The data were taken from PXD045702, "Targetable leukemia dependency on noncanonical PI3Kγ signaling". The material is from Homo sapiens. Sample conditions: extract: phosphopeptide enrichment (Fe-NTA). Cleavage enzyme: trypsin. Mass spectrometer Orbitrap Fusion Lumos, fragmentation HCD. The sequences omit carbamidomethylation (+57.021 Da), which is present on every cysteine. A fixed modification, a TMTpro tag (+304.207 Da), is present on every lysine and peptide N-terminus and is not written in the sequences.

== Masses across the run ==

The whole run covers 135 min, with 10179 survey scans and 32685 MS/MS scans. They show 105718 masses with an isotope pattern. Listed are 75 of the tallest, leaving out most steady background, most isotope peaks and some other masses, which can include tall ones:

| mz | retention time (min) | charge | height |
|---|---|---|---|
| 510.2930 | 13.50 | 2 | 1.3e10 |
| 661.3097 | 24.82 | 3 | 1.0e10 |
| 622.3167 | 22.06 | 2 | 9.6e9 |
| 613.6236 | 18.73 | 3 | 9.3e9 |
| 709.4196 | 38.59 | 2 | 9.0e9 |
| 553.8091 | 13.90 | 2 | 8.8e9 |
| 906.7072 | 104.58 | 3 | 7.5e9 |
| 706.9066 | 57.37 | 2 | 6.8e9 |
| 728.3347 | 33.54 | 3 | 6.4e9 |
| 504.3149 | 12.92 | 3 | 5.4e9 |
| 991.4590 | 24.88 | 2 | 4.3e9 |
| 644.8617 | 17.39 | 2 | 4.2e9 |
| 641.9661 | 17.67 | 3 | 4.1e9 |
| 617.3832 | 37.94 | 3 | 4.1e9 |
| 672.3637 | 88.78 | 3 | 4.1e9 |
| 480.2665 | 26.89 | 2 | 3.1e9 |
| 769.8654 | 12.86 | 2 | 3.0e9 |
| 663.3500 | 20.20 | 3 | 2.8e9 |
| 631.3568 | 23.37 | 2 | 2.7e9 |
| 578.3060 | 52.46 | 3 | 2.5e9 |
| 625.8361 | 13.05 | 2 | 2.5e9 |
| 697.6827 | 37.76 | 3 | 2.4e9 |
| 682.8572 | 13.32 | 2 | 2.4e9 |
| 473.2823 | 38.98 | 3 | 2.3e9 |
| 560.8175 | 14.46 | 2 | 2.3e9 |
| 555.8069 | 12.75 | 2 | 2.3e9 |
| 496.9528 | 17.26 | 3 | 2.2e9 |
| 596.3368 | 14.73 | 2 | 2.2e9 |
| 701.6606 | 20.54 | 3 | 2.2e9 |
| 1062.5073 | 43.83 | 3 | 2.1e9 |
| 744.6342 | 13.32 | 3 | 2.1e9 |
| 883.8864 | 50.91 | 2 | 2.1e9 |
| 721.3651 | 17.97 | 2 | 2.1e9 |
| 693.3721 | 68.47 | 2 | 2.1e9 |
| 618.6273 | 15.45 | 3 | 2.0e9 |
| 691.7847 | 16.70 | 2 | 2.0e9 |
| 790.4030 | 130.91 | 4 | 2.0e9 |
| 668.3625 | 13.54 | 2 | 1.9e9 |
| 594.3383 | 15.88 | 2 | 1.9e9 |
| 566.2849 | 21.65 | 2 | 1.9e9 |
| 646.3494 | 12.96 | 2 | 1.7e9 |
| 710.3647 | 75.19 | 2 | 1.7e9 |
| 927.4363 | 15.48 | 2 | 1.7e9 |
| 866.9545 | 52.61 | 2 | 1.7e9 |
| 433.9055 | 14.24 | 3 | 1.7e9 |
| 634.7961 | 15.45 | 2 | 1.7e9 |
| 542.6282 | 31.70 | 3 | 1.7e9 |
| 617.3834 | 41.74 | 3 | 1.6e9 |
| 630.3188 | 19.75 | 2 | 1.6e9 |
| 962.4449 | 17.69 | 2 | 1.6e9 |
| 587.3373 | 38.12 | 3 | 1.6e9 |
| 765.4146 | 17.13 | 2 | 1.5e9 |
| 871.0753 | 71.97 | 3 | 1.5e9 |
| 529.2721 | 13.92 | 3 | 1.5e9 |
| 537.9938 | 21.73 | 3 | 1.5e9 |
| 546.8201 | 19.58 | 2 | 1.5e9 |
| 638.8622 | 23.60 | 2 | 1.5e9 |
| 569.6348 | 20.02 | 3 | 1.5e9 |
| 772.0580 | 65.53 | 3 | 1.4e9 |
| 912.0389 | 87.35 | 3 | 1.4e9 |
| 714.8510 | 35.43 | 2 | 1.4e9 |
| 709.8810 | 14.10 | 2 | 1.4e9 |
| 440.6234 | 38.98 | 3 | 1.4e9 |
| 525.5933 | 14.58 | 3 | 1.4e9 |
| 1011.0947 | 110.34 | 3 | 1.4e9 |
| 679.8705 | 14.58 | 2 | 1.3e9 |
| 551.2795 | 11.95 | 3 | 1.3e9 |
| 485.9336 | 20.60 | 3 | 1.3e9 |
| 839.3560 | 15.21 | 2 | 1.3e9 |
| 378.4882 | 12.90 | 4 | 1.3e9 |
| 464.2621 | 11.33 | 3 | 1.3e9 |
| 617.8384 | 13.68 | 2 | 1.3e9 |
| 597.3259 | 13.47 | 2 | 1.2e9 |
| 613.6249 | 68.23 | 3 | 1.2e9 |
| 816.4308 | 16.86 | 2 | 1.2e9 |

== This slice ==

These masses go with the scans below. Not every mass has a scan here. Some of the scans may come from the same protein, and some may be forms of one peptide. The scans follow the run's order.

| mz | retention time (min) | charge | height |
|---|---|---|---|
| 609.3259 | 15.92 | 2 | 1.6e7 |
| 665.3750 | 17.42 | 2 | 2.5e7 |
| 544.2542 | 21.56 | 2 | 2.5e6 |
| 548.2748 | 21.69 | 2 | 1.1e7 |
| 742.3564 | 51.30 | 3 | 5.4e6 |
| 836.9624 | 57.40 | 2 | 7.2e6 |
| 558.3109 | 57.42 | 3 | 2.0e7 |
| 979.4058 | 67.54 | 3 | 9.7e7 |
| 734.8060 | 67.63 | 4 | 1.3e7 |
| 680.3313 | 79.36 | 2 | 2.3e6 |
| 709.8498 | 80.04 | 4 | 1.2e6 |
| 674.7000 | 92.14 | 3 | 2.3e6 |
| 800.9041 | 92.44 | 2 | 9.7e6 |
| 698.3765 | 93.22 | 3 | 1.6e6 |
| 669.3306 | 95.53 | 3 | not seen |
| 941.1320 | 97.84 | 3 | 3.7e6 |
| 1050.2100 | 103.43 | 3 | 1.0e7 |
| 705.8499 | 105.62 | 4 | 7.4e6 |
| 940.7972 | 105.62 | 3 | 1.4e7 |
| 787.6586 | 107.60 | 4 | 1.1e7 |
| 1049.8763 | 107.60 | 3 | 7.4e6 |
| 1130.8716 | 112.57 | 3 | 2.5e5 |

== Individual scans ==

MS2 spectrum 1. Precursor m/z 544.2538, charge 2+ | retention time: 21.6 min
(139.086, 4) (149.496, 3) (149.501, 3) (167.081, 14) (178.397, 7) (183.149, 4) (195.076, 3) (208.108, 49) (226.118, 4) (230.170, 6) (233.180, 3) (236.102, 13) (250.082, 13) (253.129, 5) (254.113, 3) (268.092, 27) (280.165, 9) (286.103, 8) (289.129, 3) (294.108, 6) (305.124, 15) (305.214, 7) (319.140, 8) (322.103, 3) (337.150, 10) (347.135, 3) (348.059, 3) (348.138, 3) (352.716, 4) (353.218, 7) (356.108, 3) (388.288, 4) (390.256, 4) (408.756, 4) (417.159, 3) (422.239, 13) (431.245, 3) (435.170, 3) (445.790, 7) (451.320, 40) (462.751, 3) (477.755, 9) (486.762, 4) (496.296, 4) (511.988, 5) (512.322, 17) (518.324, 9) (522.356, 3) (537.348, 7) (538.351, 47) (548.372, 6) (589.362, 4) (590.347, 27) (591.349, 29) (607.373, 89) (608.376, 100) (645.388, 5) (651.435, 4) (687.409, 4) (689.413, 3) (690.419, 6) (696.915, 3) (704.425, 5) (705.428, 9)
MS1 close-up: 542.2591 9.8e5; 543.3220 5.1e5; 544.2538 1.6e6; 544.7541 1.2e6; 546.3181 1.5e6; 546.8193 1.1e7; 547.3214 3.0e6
Peak labels: no ion series assigned
Match: no peptide assigned

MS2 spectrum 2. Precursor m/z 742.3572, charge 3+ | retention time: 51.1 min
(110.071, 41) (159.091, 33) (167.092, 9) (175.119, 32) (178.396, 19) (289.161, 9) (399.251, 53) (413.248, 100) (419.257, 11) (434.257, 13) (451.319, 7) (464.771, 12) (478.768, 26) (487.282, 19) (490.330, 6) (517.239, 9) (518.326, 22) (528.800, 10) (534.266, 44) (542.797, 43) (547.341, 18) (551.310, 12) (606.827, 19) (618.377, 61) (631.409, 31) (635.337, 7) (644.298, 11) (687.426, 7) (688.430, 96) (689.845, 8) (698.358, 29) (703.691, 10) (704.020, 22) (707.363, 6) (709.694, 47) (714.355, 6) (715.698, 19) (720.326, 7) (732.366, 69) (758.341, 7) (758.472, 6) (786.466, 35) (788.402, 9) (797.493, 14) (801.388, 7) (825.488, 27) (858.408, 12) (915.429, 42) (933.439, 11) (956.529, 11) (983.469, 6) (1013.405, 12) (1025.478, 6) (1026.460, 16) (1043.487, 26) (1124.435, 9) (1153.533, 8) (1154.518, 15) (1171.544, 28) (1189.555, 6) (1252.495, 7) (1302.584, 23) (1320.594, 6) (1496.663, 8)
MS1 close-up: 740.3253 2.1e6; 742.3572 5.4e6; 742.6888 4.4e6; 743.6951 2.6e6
Peak labels:
175.119,y1+ +R
534.266,y4+ +PFD
732.366,y6+ +PT
1013.405,y9+ +GGS[+79.9663]
419.257,b1+ +N
518.326,b2+ +V
631.409,b3+ +L
688.430,b4+ +G
825.488,b5+ +H
413.248,b5++
956.529,b6+ +M
478.768,b6++
542.797,b7++ +Q
606.827,b8++ +Q
635.337,b9++ +G
517.239,y4-NH3+
714.355,y6-H2O+
801.388,y7-H3PO4+
858.408,y8-H3PO4+
915.429,y9-H3PO4+
1043.487,y10-H3PO4+
1124.435,y10-NH3+
1171.544,y11-H3PO4+
1252.495,y11-NH3+
1302.584,y12-H3PO4+
720.326,y13-H3PO4++
1496.663,y14-H3PO4+
698.358,b11-H3PO4++
490.330,a2+
797.493,a5+
709.694,parent-H3PO4+++
110.071,immonium H
Match: NVLGHMQQGGS[+79.9663]PTPFDR [confident]

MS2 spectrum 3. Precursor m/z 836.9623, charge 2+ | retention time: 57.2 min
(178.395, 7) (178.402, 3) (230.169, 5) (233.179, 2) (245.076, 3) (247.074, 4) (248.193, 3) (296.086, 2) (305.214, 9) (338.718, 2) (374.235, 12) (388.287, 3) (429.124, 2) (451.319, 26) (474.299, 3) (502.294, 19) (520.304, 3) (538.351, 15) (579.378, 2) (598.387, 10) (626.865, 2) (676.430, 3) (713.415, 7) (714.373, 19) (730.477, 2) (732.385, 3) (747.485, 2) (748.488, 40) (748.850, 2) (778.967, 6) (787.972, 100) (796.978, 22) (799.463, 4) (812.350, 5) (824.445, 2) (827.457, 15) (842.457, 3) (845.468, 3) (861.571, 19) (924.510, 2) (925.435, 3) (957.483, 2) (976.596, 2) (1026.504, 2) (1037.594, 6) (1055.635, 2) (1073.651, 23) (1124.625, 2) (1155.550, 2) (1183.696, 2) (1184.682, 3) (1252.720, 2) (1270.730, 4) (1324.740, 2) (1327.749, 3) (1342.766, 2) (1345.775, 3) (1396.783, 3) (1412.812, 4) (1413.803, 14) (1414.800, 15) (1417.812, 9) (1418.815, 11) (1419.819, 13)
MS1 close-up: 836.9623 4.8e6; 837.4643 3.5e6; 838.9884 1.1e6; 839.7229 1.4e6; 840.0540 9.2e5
Peak labels:
451.319,y1+ +K
538.351,y2+ +S
748.488,y4+ +PI
861.571,y5+ +L
976.596,y6+ +D
1073.651,y7+ +P
812.350,b4+
925.435,b5+ +L
730.477,y4-H2O+
1055.635,y7-H2O+
1183.696,y8-H2O+
1184.682,y8-NH3+
502.294,b2-H3PO4+
714.373,b4-H3PO4+
827.457,b5-H3PO4+
924.510,b6-H3PO4+
1037.594,b7-H3PO4+
1124.625,b8-H3PO4+
787.972,parent-H3PO4++
305.214,whole tag
Match: S[+79.9663]QPDLPISK [confident]

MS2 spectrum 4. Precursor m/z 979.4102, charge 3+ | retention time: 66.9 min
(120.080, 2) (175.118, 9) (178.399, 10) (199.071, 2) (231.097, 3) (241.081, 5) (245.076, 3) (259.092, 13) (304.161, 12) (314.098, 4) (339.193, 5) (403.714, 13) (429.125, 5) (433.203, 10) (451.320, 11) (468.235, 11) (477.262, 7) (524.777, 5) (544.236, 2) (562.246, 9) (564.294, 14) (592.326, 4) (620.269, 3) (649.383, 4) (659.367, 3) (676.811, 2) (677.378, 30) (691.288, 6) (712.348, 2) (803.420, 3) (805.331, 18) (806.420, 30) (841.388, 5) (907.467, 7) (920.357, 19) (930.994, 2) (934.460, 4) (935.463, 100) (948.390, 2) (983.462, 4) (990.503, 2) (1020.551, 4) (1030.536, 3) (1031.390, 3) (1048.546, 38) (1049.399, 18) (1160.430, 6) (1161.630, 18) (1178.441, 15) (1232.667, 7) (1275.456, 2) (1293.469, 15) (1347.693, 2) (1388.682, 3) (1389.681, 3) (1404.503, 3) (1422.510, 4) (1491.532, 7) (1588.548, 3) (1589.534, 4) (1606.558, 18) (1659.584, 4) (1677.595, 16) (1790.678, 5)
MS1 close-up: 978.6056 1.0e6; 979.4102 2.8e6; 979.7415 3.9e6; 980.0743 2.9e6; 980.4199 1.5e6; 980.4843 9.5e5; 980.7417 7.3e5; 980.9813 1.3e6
Peak labels:
175.118,y1+ +R
304.161,y2+ +E
433.203,y3+ +E
562.246,y4+ +E
691.288,y5+ +E
805.331,y6+ +N
920.357,y7+ +D
1049.399,y8+ +E
1178.441,y9+ +E
1293.469,y10+ +D
1422.510,y11+ +E
477.262,b2+ +GD
564.294,b3+ +S
677.378,b4+ +I
806.420,b5+ +E
935.463,b6+ +E
1048.546,b7+ +I
1161.630,b8+ +L
1232.667,b9+ +A
1347.693,b10+ +D
544.236,y4-H2O+
1031.390,y8-H2O+
1160.430,y9-H2O+
1275.456,y10-H2O+
1404.503,y11-H2O+
1491.532,y12-H3PO4+
1606.558,y13-H3PO4+
1677.595,y14-H3PO4+
1790.678,y15-H3PO4+
659.367,b4-H2O+
1030.536,b7-H2O+
649.383,a4+
907.467,a6+
1020.551,a7+
231.097,internal EE-CO
241.081,internal EE-H2O
245.076,internal ED
259.092,internal EE
Match: GDSIEEILADS[+79.9663]EDEEDNEEEER [confident]

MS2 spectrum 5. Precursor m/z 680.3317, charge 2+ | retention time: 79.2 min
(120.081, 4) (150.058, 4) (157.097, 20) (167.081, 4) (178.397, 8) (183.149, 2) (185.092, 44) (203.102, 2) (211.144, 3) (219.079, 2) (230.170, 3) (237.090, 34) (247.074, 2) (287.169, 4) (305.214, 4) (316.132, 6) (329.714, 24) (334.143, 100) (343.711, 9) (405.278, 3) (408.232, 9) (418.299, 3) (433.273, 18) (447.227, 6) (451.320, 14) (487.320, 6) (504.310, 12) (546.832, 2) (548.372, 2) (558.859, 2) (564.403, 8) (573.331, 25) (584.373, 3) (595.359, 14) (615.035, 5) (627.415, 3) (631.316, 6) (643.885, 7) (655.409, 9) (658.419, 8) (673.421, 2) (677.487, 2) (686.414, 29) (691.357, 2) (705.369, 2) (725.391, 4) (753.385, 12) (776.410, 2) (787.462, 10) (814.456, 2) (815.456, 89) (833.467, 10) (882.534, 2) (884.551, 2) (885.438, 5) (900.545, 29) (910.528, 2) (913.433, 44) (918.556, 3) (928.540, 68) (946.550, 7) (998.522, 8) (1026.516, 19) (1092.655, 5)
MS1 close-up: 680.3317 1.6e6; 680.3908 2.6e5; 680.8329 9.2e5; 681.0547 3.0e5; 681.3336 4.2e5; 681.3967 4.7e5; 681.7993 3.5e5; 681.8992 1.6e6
Peak labels:
150.058,y1+ +M
237.090,y2+ +S
334.143,y3+ +P
447.227,y4+ +L
433.273,b1+ +Q
504.310,b2+ +A
913.433,b5+ +S[+79.9663]IE
1026.516,b6+ +L
219.079,y2-H2O+
316.132,y3-H2O+
573.331,b3-H3PO4+
686.414,b4-H3PO4+
815.456,b5-H3PO4+
928.540,b6-H3PO4+
405.278,a1+
885.438,a5+
998.522,a6+
157.097,internal PS-CO
167.081,internal PS-H2O
183.149,internal LP-CO
185.092,internal PS
211.144,internal LP
305.214,whole tag
Match: QAS[+79.9663]IELPSM [confident]

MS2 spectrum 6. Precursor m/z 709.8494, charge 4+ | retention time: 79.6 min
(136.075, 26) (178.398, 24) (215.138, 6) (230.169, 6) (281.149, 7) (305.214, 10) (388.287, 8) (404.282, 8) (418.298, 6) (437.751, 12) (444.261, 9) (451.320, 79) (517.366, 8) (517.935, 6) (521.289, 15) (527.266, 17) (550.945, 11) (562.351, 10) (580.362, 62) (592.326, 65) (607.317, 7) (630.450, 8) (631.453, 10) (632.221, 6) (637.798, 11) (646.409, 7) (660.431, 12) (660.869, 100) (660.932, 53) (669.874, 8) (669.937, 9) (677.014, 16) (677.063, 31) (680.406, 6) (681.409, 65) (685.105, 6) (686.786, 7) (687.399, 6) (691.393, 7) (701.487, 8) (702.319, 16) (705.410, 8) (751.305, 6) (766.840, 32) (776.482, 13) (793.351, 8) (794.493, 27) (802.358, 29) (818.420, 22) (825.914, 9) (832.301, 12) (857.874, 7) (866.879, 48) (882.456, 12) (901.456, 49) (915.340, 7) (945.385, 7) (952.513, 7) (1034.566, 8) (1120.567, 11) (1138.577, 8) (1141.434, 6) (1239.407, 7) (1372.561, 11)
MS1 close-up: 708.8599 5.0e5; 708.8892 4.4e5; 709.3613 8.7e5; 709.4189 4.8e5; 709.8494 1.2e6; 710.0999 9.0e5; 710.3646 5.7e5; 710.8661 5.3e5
Peak labels:
451.320,y1+ +K
580.362,y2+ +E
681.409,y3+ +T
794.493,y4+ +L
521.289,b2+ +SE
592.326,b3+ +A
818.420,b5+ +PE
1372.561,b9+
562.351,y2-H2O+
776.482,y4-H2O+
901.456,b6-H3PO4+
632.221,internal PM[+15.9949]EEE
305.214,whole tag
Match: SEAPET[+79.9663]PM[+15.9949]EEEAELVLTEK [confident]

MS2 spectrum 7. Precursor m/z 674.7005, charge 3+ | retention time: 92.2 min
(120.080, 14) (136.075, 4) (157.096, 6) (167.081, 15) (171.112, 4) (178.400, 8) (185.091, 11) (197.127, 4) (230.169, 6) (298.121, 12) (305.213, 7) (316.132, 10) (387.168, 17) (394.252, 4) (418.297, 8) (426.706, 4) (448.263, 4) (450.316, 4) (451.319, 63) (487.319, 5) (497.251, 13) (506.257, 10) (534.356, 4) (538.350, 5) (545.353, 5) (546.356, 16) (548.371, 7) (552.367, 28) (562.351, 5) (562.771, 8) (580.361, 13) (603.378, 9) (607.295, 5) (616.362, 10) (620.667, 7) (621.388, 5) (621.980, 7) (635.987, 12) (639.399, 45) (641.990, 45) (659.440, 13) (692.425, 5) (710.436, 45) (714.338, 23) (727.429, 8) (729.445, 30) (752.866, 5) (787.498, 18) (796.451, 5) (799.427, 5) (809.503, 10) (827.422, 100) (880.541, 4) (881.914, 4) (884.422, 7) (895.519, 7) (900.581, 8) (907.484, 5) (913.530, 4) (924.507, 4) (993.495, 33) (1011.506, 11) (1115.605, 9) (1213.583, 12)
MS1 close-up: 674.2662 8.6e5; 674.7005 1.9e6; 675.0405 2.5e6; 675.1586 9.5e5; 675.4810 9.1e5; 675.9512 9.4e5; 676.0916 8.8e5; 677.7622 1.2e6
Peak labels:
451.319,y1+ +K
552.367,y2+ +T
639.399,y3+ +S
710.436,y4+ +A
809.503,y5+ +V
880.541,y6+ +A
714.338,b3+ +S[+79.9663]IE
827.422,b4+ +L
1011.506,b6+ +PS
1213.583,b8+ +MA
534.356,y2-H2O+
621.388,y3-H2O+
692.425,y4-H2O+
487.319,b2-H3PO4+
616.362,b3-H3PO4+
729.445,b4-H3PO4+
913.530,b6-H3PO4+
993.495,b6-H2O+
1115.605,b8-H3PO4+
799.427,a4+
157.096,internal PS-CO
167.081,internal PS-H2O
171.112,internal AV
185.091,internal PS
298.121,internal PSM-H2O
316.132,internal PSM
387.168,internal PSMA
305.213,whole tag
Match: S[+79.9663]IELPSMAVASTK [confident]

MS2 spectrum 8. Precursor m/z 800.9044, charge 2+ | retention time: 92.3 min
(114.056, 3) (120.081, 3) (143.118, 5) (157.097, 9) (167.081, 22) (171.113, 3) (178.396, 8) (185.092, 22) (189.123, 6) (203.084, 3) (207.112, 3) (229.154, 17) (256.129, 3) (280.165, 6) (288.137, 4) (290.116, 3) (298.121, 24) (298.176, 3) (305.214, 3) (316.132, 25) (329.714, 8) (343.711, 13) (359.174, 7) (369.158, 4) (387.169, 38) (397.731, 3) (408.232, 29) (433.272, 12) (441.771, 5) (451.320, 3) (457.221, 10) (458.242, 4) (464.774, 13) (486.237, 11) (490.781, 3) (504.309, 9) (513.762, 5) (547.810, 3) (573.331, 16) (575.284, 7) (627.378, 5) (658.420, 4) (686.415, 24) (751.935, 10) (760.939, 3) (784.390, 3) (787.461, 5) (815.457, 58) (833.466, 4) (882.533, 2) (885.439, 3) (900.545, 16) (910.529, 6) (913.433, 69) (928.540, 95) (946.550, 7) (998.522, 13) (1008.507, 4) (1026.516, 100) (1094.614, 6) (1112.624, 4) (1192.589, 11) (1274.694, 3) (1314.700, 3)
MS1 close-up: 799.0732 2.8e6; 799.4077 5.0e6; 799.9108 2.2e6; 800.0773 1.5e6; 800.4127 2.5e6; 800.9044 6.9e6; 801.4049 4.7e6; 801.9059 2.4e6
Compared with scan 5, this peptide measures about 241.15 Da heavier. Recurring here: scan 5's b1+, b2+, b5+ and b6+. Shifted by that mass: that scan's y3+ to 575.284 (y6+ here).
Peak labels:
189.123,y2+ +VA
575.284,y6+
433.272,b1+ +Q
504.309,b2+ +A
784.390,b4+ +S[+79.9663]I
913.433,b5+ +E
1026.516,b6+ +L
171.113,y2-H2O+
573.331,b3-H3PO4+
686.415,b4-H3PO4+
815.457,b5-H3PO4+
928.540,b6-H3PO4+
1008.507,b6-H2O+
1112.624,b8-H3PO4+
1192.589,b8-H2O+
1314.700,b10-H3PO4+
885.439,a5+
998.522,a6+
157.097,internal PS-CO
167.081,internal PS-H2O
185.092,internal PS
203.084,internal MA
280.165,internal LPS-H2O
290.116,internal SMA
298.121,internal PSM-H2O
298.176,internal LPS
316.132,internal PSM
387.169,internal PSMA
486.237,internal PSMAV
305.214,whole tag
Match: QAS[+79.9663]IELPSMAVA [confident]

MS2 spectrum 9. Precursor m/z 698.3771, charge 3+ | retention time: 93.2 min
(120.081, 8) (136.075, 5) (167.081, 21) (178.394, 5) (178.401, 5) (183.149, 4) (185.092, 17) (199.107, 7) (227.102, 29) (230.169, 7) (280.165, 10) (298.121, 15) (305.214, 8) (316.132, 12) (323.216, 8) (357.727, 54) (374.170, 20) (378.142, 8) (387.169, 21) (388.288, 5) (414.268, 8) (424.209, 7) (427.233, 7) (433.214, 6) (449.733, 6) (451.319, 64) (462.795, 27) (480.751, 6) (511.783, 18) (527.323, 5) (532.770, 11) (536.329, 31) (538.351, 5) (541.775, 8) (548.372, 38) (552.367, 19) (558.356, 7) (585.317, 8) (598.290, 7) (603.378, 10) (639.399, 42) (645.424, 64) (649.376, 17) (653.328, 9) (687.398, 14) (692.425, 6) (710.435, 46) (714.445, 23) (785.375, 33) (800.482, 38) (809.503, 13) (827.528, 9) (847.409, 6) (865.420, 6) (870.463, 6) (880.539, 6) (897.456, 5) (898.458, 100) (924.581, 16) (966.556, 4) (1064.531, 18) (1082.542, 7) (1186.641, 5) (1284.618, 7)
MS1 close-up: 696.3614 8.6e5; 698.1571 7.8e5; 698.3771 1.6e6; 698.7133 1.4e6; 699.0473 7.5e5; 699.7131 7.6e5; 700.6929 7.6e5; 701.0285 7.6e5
Relative to scan 7, this peptide measures about 71.03 Da heavier. Recurring here: that scan's y1+, y2+, y3+, y4+, y5+ and y6+. Shifted by that mass: that scan's b3+ to 785.375 (b4+ here), b4+ to 898.458 (b5+ here), b6+ to 1082.542 (b7+ here), b8+ to 1284.618 (b9+ here).
Peak labels:
451.319,y1+ +K
552.367,y2+ +T
639.399,y3+ +S
710.435,y4+ +A
809.503,y5+ +V
880.539,y6+ +A
785.375,b4+
898.458,b5+ +L
1082.542,b7+ +PS
1284.618,b9+ +MA
692.425,y4-H2O+
558.356,b3-H3PO4+
687.398,b4-H3PO4+
800.482,b5-H3PO4+
1064.531,b7-H2O+
1186.641,b9-H3PO4+
870.463,a5+
298.121,internal PSM-H2O
316.132,internal PSM
387.169,internal PSMA
305.214,whole tag
Match: AS[+79.9663]IELPSMAVASTK [confident]

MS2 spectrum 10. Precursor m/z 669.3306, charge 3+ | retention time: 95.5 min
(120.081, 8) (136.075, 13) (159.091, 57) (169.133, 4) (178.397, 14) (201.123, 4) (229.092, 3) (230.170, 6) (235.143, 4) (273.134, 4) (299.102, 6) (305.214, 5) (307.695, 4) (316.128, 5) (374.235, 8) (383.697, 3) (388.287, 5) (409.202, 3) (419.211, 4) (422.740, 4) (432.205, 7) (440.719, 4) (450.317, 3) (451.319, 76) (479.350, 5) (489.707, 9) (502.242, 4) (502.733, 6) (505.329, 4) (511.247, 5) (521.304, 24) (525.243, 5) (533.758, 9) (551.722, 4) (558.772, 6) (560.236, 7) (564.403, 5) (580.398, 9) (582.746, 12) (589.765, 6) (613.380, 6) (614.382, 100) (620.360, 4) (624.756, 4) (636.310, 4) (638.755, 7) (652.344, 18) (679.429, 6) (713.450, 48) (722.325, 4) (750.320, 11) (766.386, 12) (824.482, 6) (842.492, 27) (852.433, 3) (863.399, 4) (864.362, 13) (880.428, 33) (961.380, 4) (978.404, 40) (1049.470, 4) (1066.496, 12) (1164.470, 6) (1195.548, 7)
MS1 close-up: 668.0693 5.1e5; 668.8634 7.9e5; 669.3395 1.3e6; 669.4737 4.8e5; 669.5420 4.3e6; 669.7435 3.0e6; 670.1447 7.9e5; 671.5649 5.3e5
Peak labels:
451.319,y1+ +K
614.382,y2+ +Y
307.695,y2++
713.450,y3+ +V
842.492,y4+ +E
750.320,b3+ +S[+79.9663]FM
864.362,b4+ +N
978.404,b5+ +N
824.482,y4-H2O+
521.304,b2-H3PO4+
652.344,b3-H3PO4+
766.386,b4-H3PO4+
880.428,b5-H3PO4+
961.380,b5-NH3+
1195.548,b7-H3PO4+
722.325,a3+
229.092,internal NN
316.128,internal WE
120.081,immonium F
136.075,immonium Y
159.091,immonium W
305.214,whole tag
Match: S[+79.9663]FMNNWEVYK [confident]

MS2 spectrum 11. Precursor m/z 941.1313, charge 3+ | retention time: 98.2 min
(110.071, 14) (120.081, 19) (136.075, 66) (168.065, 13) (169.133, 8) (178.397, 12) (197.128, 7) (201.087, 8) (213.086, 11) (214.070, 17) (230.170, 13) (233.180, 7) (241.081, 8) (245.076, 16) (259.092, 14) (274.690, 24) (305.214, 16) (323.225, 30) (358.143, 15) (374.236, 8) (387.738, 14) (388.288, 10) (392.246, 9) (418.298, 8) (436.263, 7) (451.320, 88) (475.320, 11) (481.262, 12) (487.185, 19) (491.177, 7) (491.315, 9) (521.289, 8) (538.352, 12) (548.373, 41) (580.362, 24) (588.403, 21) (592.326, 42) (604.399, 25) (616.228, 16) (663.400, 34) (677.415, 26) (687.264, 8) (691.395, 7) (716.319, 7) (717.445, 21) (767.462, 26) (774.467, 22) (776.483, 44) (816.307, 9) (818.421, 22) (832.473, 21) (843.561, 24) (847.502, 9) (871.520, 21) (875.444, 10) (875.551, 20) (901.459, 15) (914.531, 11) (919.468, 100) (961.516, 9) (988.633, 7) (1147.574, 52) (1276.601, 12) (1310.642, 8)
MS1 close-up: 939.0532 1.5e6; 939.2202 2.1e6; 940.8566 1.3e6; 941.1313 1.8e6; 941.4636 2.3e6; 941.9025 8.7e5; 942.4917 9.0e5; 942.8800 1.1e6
Peak labels:
451.320,y1+ +K
580.362,y2+ +E
392.246,b1+ +S
521.289,b2+ +E
592.326,b3+ +A
818.421,b5+ +PE
919.468,b6+ +T
1276.601,b9+ +PME
663.400,y3-H3PO4+
776.483,y4-H3PO4+
875.551,y5-H3PO4+
988.633,y6-H3PO4+
901.459,b6-H2O+
358.143,internal PME
487.185,internal PMEE
616.228,internal PMEEE
687.264,internal PMEEEA
305.214,whole tag
Match: SEAPETPMEEEAELVLT[+79.9663]EK picked at isotope +1 [confident]

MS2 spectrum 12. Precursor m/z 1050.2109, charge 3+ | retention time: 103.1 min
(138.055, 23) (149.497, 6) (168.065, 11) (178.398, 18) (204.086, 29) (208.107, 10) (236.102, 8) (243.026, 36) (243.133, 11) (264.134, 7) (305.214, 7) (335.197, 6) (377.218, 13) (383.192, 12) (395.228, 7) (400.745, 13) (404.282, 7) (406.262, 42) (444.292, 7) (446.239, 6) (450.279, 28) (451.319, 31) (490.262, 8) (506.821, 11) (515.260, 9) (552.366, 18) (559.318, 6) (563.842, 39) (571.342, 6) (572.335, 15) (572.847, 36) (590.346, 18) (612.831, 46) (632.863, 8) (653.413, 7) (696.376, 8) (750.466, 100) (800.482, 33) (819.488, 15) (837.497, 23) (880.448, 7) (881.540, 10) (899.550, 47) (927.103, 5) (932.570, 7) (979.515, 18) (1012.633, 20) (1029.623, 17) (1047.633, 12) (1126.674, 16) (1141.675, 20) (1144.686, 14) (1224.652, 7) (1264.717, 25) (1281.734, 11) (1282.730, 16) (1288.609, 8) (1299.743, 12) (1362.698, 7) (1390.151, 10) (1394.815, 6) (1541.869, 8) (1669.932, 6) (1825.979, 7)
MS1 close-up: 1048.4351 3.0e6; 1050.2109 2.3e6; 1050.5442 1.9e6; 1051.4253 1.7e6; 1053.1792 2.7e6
Peak labels:
451.319,y1+ +K
552.366,y2+ +T
653.413,y3+ +T
750.466,y4+ +P
1224.652,y8+
612.831,y8++
406.262,b1+ +T
590.346,b3+ +PS
800.482,b5+ +PL
899.550,b6+ +V
1012.633,b7+ +L
1141.675,b8+ +E
1299.743,b10+ +GT
1541.869,b12+ +IE
1669.932,b13+ +Q
819.488,y5-H3PO4+
932.570,y6-H3PO4+
1029.623,y7-H3PO4+
1126.674,y8-H3PO4+
563.842,y8-H3PO4++
572.335,b3-H2O+
881.540,b6-H2O+
1281.734,b10-H2O+
1394.815,b11-H2O+
1825.979,b15-H3PO4+
243.133,internal LE
395.228,internal PSPL
305.214,whole tag
1282.730,b10-H2O+ iso1
Match: TPSPLVLEGTIEQSS[+79.9663]PPLS[+79.9663]PTTK picked at isotope +1 [likely]; alternatively TPSPLVLEGTIEQS[+79.9663]SPPLS[+79.9663]PTTK picked at isotope +1 [unlikely]
Too few site-determining ions to place the modification firmly.

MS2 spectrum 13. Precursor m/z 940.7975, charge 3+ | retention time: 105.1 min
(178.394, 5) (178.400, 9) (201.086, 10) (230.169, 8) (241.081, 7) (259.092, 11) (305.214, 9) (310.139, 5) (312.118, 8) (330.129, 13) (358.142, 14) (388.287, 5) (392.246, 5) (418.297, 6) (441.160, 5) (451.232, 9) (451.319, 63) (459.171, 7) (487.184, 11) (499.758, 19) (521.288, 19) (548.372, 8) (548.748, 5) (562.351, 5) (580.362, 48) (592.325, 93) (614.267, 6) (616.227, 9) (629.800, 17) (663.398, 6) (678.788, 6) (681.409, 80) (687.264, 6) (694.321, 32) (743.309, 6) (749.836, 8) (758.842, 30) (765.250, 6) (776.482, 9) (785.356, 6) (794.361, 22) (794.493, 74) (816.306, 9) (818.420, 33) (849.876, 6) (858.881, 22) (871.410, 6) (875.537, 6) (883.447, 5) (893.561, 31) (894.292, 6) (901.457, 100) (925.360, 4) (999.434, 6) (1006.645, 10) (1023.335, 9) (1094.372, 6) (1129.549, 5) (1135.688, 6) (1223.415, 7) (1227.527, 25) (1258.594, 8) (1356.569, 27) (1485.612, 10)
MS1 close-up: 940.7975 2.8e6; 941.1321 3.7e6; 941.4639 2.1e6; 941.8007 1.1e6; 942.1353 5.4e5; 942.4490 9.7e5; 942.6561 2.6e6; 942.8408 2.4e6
Relative to scan 6, the neutral mass is about 16.00 Da lighter. Recurring here: scan 6's b2+, b3+, b5+, y1+, y2+, y3+ and y4+. Shifted by that mass: that scan's b9+ to 1356.569.
Peak labels:
451.319,y1+ +K
580.362,y2+ +E
681.409,y3+ +T
794.493,y4+ +L
893.561,y5+ +V
1006.645,y6+ +L
1135.688,y7+ +E
392.246,b1+ +S
521.288,b2+ +E
592.325,b3+ +A
818.420,b5+ +PE
999.434,b6+ +T[+79.9663]
1227.527,b8+ +PM
1356.569,b9+ +E
1485.612,b10+ +E
562.351,y2-H2O+
663.398,y3-H2O+
776.482,y4-H2O+
901.457,b6-H3PO4+
1129.549,b8-H3PO4+
1258.594,b9-H3PO4+
201.086,internal EA
241.081,internal EE-H2O
259.092,internal EE
312.118,internal EEA-H2O
330.129,internal EEA
358.142,internal PME
459.171,internal EEEA
487.184,internal PMEE
616.227,internal PMEEE
687.264,internal PMEEEA
765.250,internal PET[+79.9663]PME
305.214,whole tag
Match: SEAPET[+79.9663]PMEEEAELVLTEK [confident]

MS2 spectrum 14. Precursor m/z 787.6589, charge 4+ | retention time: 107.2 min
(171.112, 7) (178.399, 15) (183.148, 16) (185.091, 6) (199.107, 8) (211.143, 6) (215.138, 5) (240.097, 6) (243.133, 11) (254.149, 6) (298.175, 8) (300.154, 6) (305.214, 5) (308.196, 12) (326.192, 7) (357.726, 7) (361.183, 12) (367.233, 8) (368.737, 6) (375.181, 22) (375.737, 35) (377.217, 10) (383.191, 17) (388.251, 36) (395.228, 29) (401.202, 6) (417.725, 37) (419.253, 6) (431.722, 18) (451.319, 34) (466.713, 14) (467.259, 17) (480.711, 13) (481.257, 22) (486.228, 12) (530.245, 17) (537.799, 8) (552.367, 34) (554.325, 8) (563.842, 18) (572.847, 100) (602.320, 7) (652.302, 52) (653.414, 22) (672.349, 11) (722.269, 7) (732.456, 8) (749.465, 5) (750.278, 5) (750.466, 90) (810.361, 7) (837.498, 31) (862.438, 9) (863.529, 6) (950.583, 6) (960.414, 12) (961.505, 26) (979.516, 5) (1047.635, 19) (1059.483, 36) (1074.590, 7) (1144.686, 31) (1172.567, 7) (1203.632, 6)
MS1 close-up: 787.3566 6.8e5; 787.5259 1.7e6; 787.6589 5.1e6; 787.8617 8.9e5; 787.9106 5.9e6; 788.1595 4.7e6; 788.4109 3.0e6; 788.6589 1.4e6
Peak labels:
451.319,y1+ +K
552.367,y2+ +T
653.414,y3+ +T
750.466,y4+ +P
375.737,y4++
837.498,y5+ +S
419.253,y5++
950.583,y6+ +L
1047.635,y7+ +P
1144.686,y8+ +P
572.847,y8++
486.228,b1+ +T[+79.9663]
750.278,b3+ +PS[+79.9663]
960.414,b5+ +PL
1059.483,b6+ +V
1172.567,b7+ +L
732.456,y4-H2O+
563.842,y8-H2O++
979.516,y16-H2O++
652.302,b3-H3PO4+
862.438,b5-H3PO4+
961.505,b6-H3PO4+
1074.590,b7-H3PO4+
1203.632,b8-H3PO4+
171.112,internal PT-CO
183.148,internal PL-CO
185.091,internal SP
199.107,internal PT
211.143,internal PL
215.138,internal TI
243.133,internal LE
298.175,internal PLS
300.154,internal LEG
308.196,internal PPL
395.228,internal SPPL
401.202,internal LEGT
305.214,whole tag
Match: T[+79.9663]PS[+79.9663]PLVLEGTIEQSSPPLSPTTK [confident]

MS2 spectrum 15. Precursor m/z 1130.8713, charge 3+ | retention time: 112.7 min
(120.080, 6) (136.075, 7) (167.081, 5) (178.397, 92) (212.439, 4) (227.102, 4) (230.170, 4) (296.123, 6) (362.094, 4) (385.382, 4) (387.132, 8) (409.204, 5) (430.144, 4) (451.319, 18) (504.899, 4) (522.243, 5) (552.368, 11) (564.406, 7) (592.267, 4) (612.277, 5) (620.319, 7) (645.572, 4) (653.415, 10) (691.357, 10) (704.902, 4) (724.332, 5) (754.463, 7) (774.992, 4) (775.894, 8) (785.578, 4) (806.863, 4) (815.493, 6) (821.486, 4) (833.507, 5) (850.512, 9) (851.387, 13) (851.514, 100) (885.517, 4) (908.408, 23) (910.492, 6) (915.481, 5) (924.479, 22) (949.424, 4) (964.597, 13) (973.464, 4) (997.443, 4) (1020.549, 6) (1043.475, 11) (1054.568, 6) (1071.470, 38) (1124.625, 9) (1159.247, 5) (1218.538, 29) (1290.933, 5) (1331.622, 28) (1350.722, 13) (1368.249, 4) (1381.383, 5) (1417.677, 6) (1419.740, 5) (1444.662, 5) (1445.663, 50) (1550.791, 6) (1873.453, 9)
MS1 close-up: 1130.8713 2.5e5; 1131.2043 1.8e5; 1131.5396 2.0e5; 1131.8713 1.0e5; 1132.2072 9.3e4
Peak labels:
451.319,y1+ +K
552.368,y2+ +T
653.415,y3+ +T
754.463,y4+ +T
851.514,y5+ +P
964.597,y6+ +L
1124.625,y7+ +C
1350.722,y9+ +PE
973.464,y14++
620.319,b3+ +GEE
691.357,b4+ +A
851.387,b5+ +C
908.408,b6+ +G
1071.470,b7+ +Y
1218.538,b8+ +F
1331.622,b9+ +L
1445.663,b10+ +N
833.507,y5-H2O+
1419.740,y10-H3PO4+
1550.791,y11-H3PO4+
775.894,y11-H3PO4++
924.479,y14-H3PO4++
1043.475,a7+
1417.677,a10+
227.102,internal PE
387.132,internal PEC
120.080,immonium F
136.075,immonium Y
Match: GEEACGYFLNPSLMS[+79.9663]PECLPTTTK [confident]

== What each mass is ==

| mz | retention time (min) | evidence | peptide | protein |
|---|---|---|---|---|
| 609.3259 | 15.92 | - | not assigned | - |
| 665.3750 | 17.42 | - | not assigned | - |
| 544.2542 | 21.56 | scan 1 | not assigned | - |
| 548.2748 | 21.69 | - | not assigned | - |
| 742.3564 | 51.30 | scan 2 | NVLGHMQQGGS[+79.9663]PTPFDR | PFKM |
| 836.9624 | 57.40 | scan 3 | S[+79.9663]QPDLPISK | LSP1 |
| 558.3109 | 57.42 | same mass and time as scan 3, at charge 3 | S[+79.9663]QPDLPISK | LSP1 |
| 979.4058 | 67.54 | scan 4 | GDSIEEILADS[+79.9663]EDEEDNEEEER | RRP12 |
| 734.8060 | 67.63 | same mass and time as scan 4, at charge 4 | GDSIEEILADS[+79.9663]EDEEDNEEEER | RRP12 |
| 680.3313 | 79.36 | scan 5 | QAS[+79.9663]IELPSM | LSP1 |
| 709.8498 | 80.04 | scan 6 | SEAPET[+79.9663]PM[+15.9949]EEEAELVLTEK | RRP12 |
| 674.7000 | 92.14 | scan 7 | S[+79.9663]IELPSMAVASTK | LSP1 |
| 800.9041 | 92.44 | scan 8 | QAS[+79.9663]IELPSMAVA | LSP1 |
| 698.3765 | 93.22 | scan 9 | AS[+79.9663]IELPSMAVASTK | LSP1 |
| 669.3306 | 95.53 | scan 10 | S[+79.9663]FMNNWEVYK | PFKM |
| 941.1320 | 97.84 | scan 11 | SEAPETPMEEEAELVLT[+79.9663]EK picked at isotope +1 | RRP12 |
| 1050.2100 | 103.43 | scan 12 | TPSPLVLEGTIEQSS[+79.9663]PPLS[+79.9663]PTTK picked at isotope +1 (site uncertain) | LSP1 |
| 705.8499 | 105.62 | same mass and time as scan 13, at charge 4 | SEAPET[+79.9663]PMEEEAELVLTEK | RRP12 |
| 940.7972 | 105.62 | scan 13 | SEAPET[+79.9663]PMEEEAELVLTEK | RRP12 |
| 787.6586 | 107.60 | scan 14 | T[+79.9663]PS[+79.9663]PLVLEGTIEQSSPPLSPTTK | LSP1 |
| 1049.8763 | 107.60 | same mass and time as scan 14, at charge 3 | T[+79.9663]PS[+79.9663]PLVLEGTIEQSSPPLSPTTK | LSP1 |
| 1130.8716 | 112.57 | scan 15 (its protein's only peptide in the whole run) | GEEACGYFLNPSLMS[+79.9663]PECLPTTTK | POC1B (rests on one peptide) |

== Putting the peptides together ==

- Scans 2 and 10: 2 peptides of ATP-dependent 6-phosphofructokinase, muscle type (PFKM, P08237). These scans cover residues 377-386 and 657-673 of its 780 residues.
- Scans 3, 5, 7, 8, 9, 12 and 14: 6 peptides of Lymphocyte-specific protein 1 (LSP1, P33241). These scans cover residues 175-197, 218-226 and 250-264 of its 339 residues.
- Scans 4, 6, 11 and 13: 2 peptides of RRP12-like protein (RRP12, Q5JTH9). These scans cover residues 72-90 and 1070-1091 of its 1297 residues.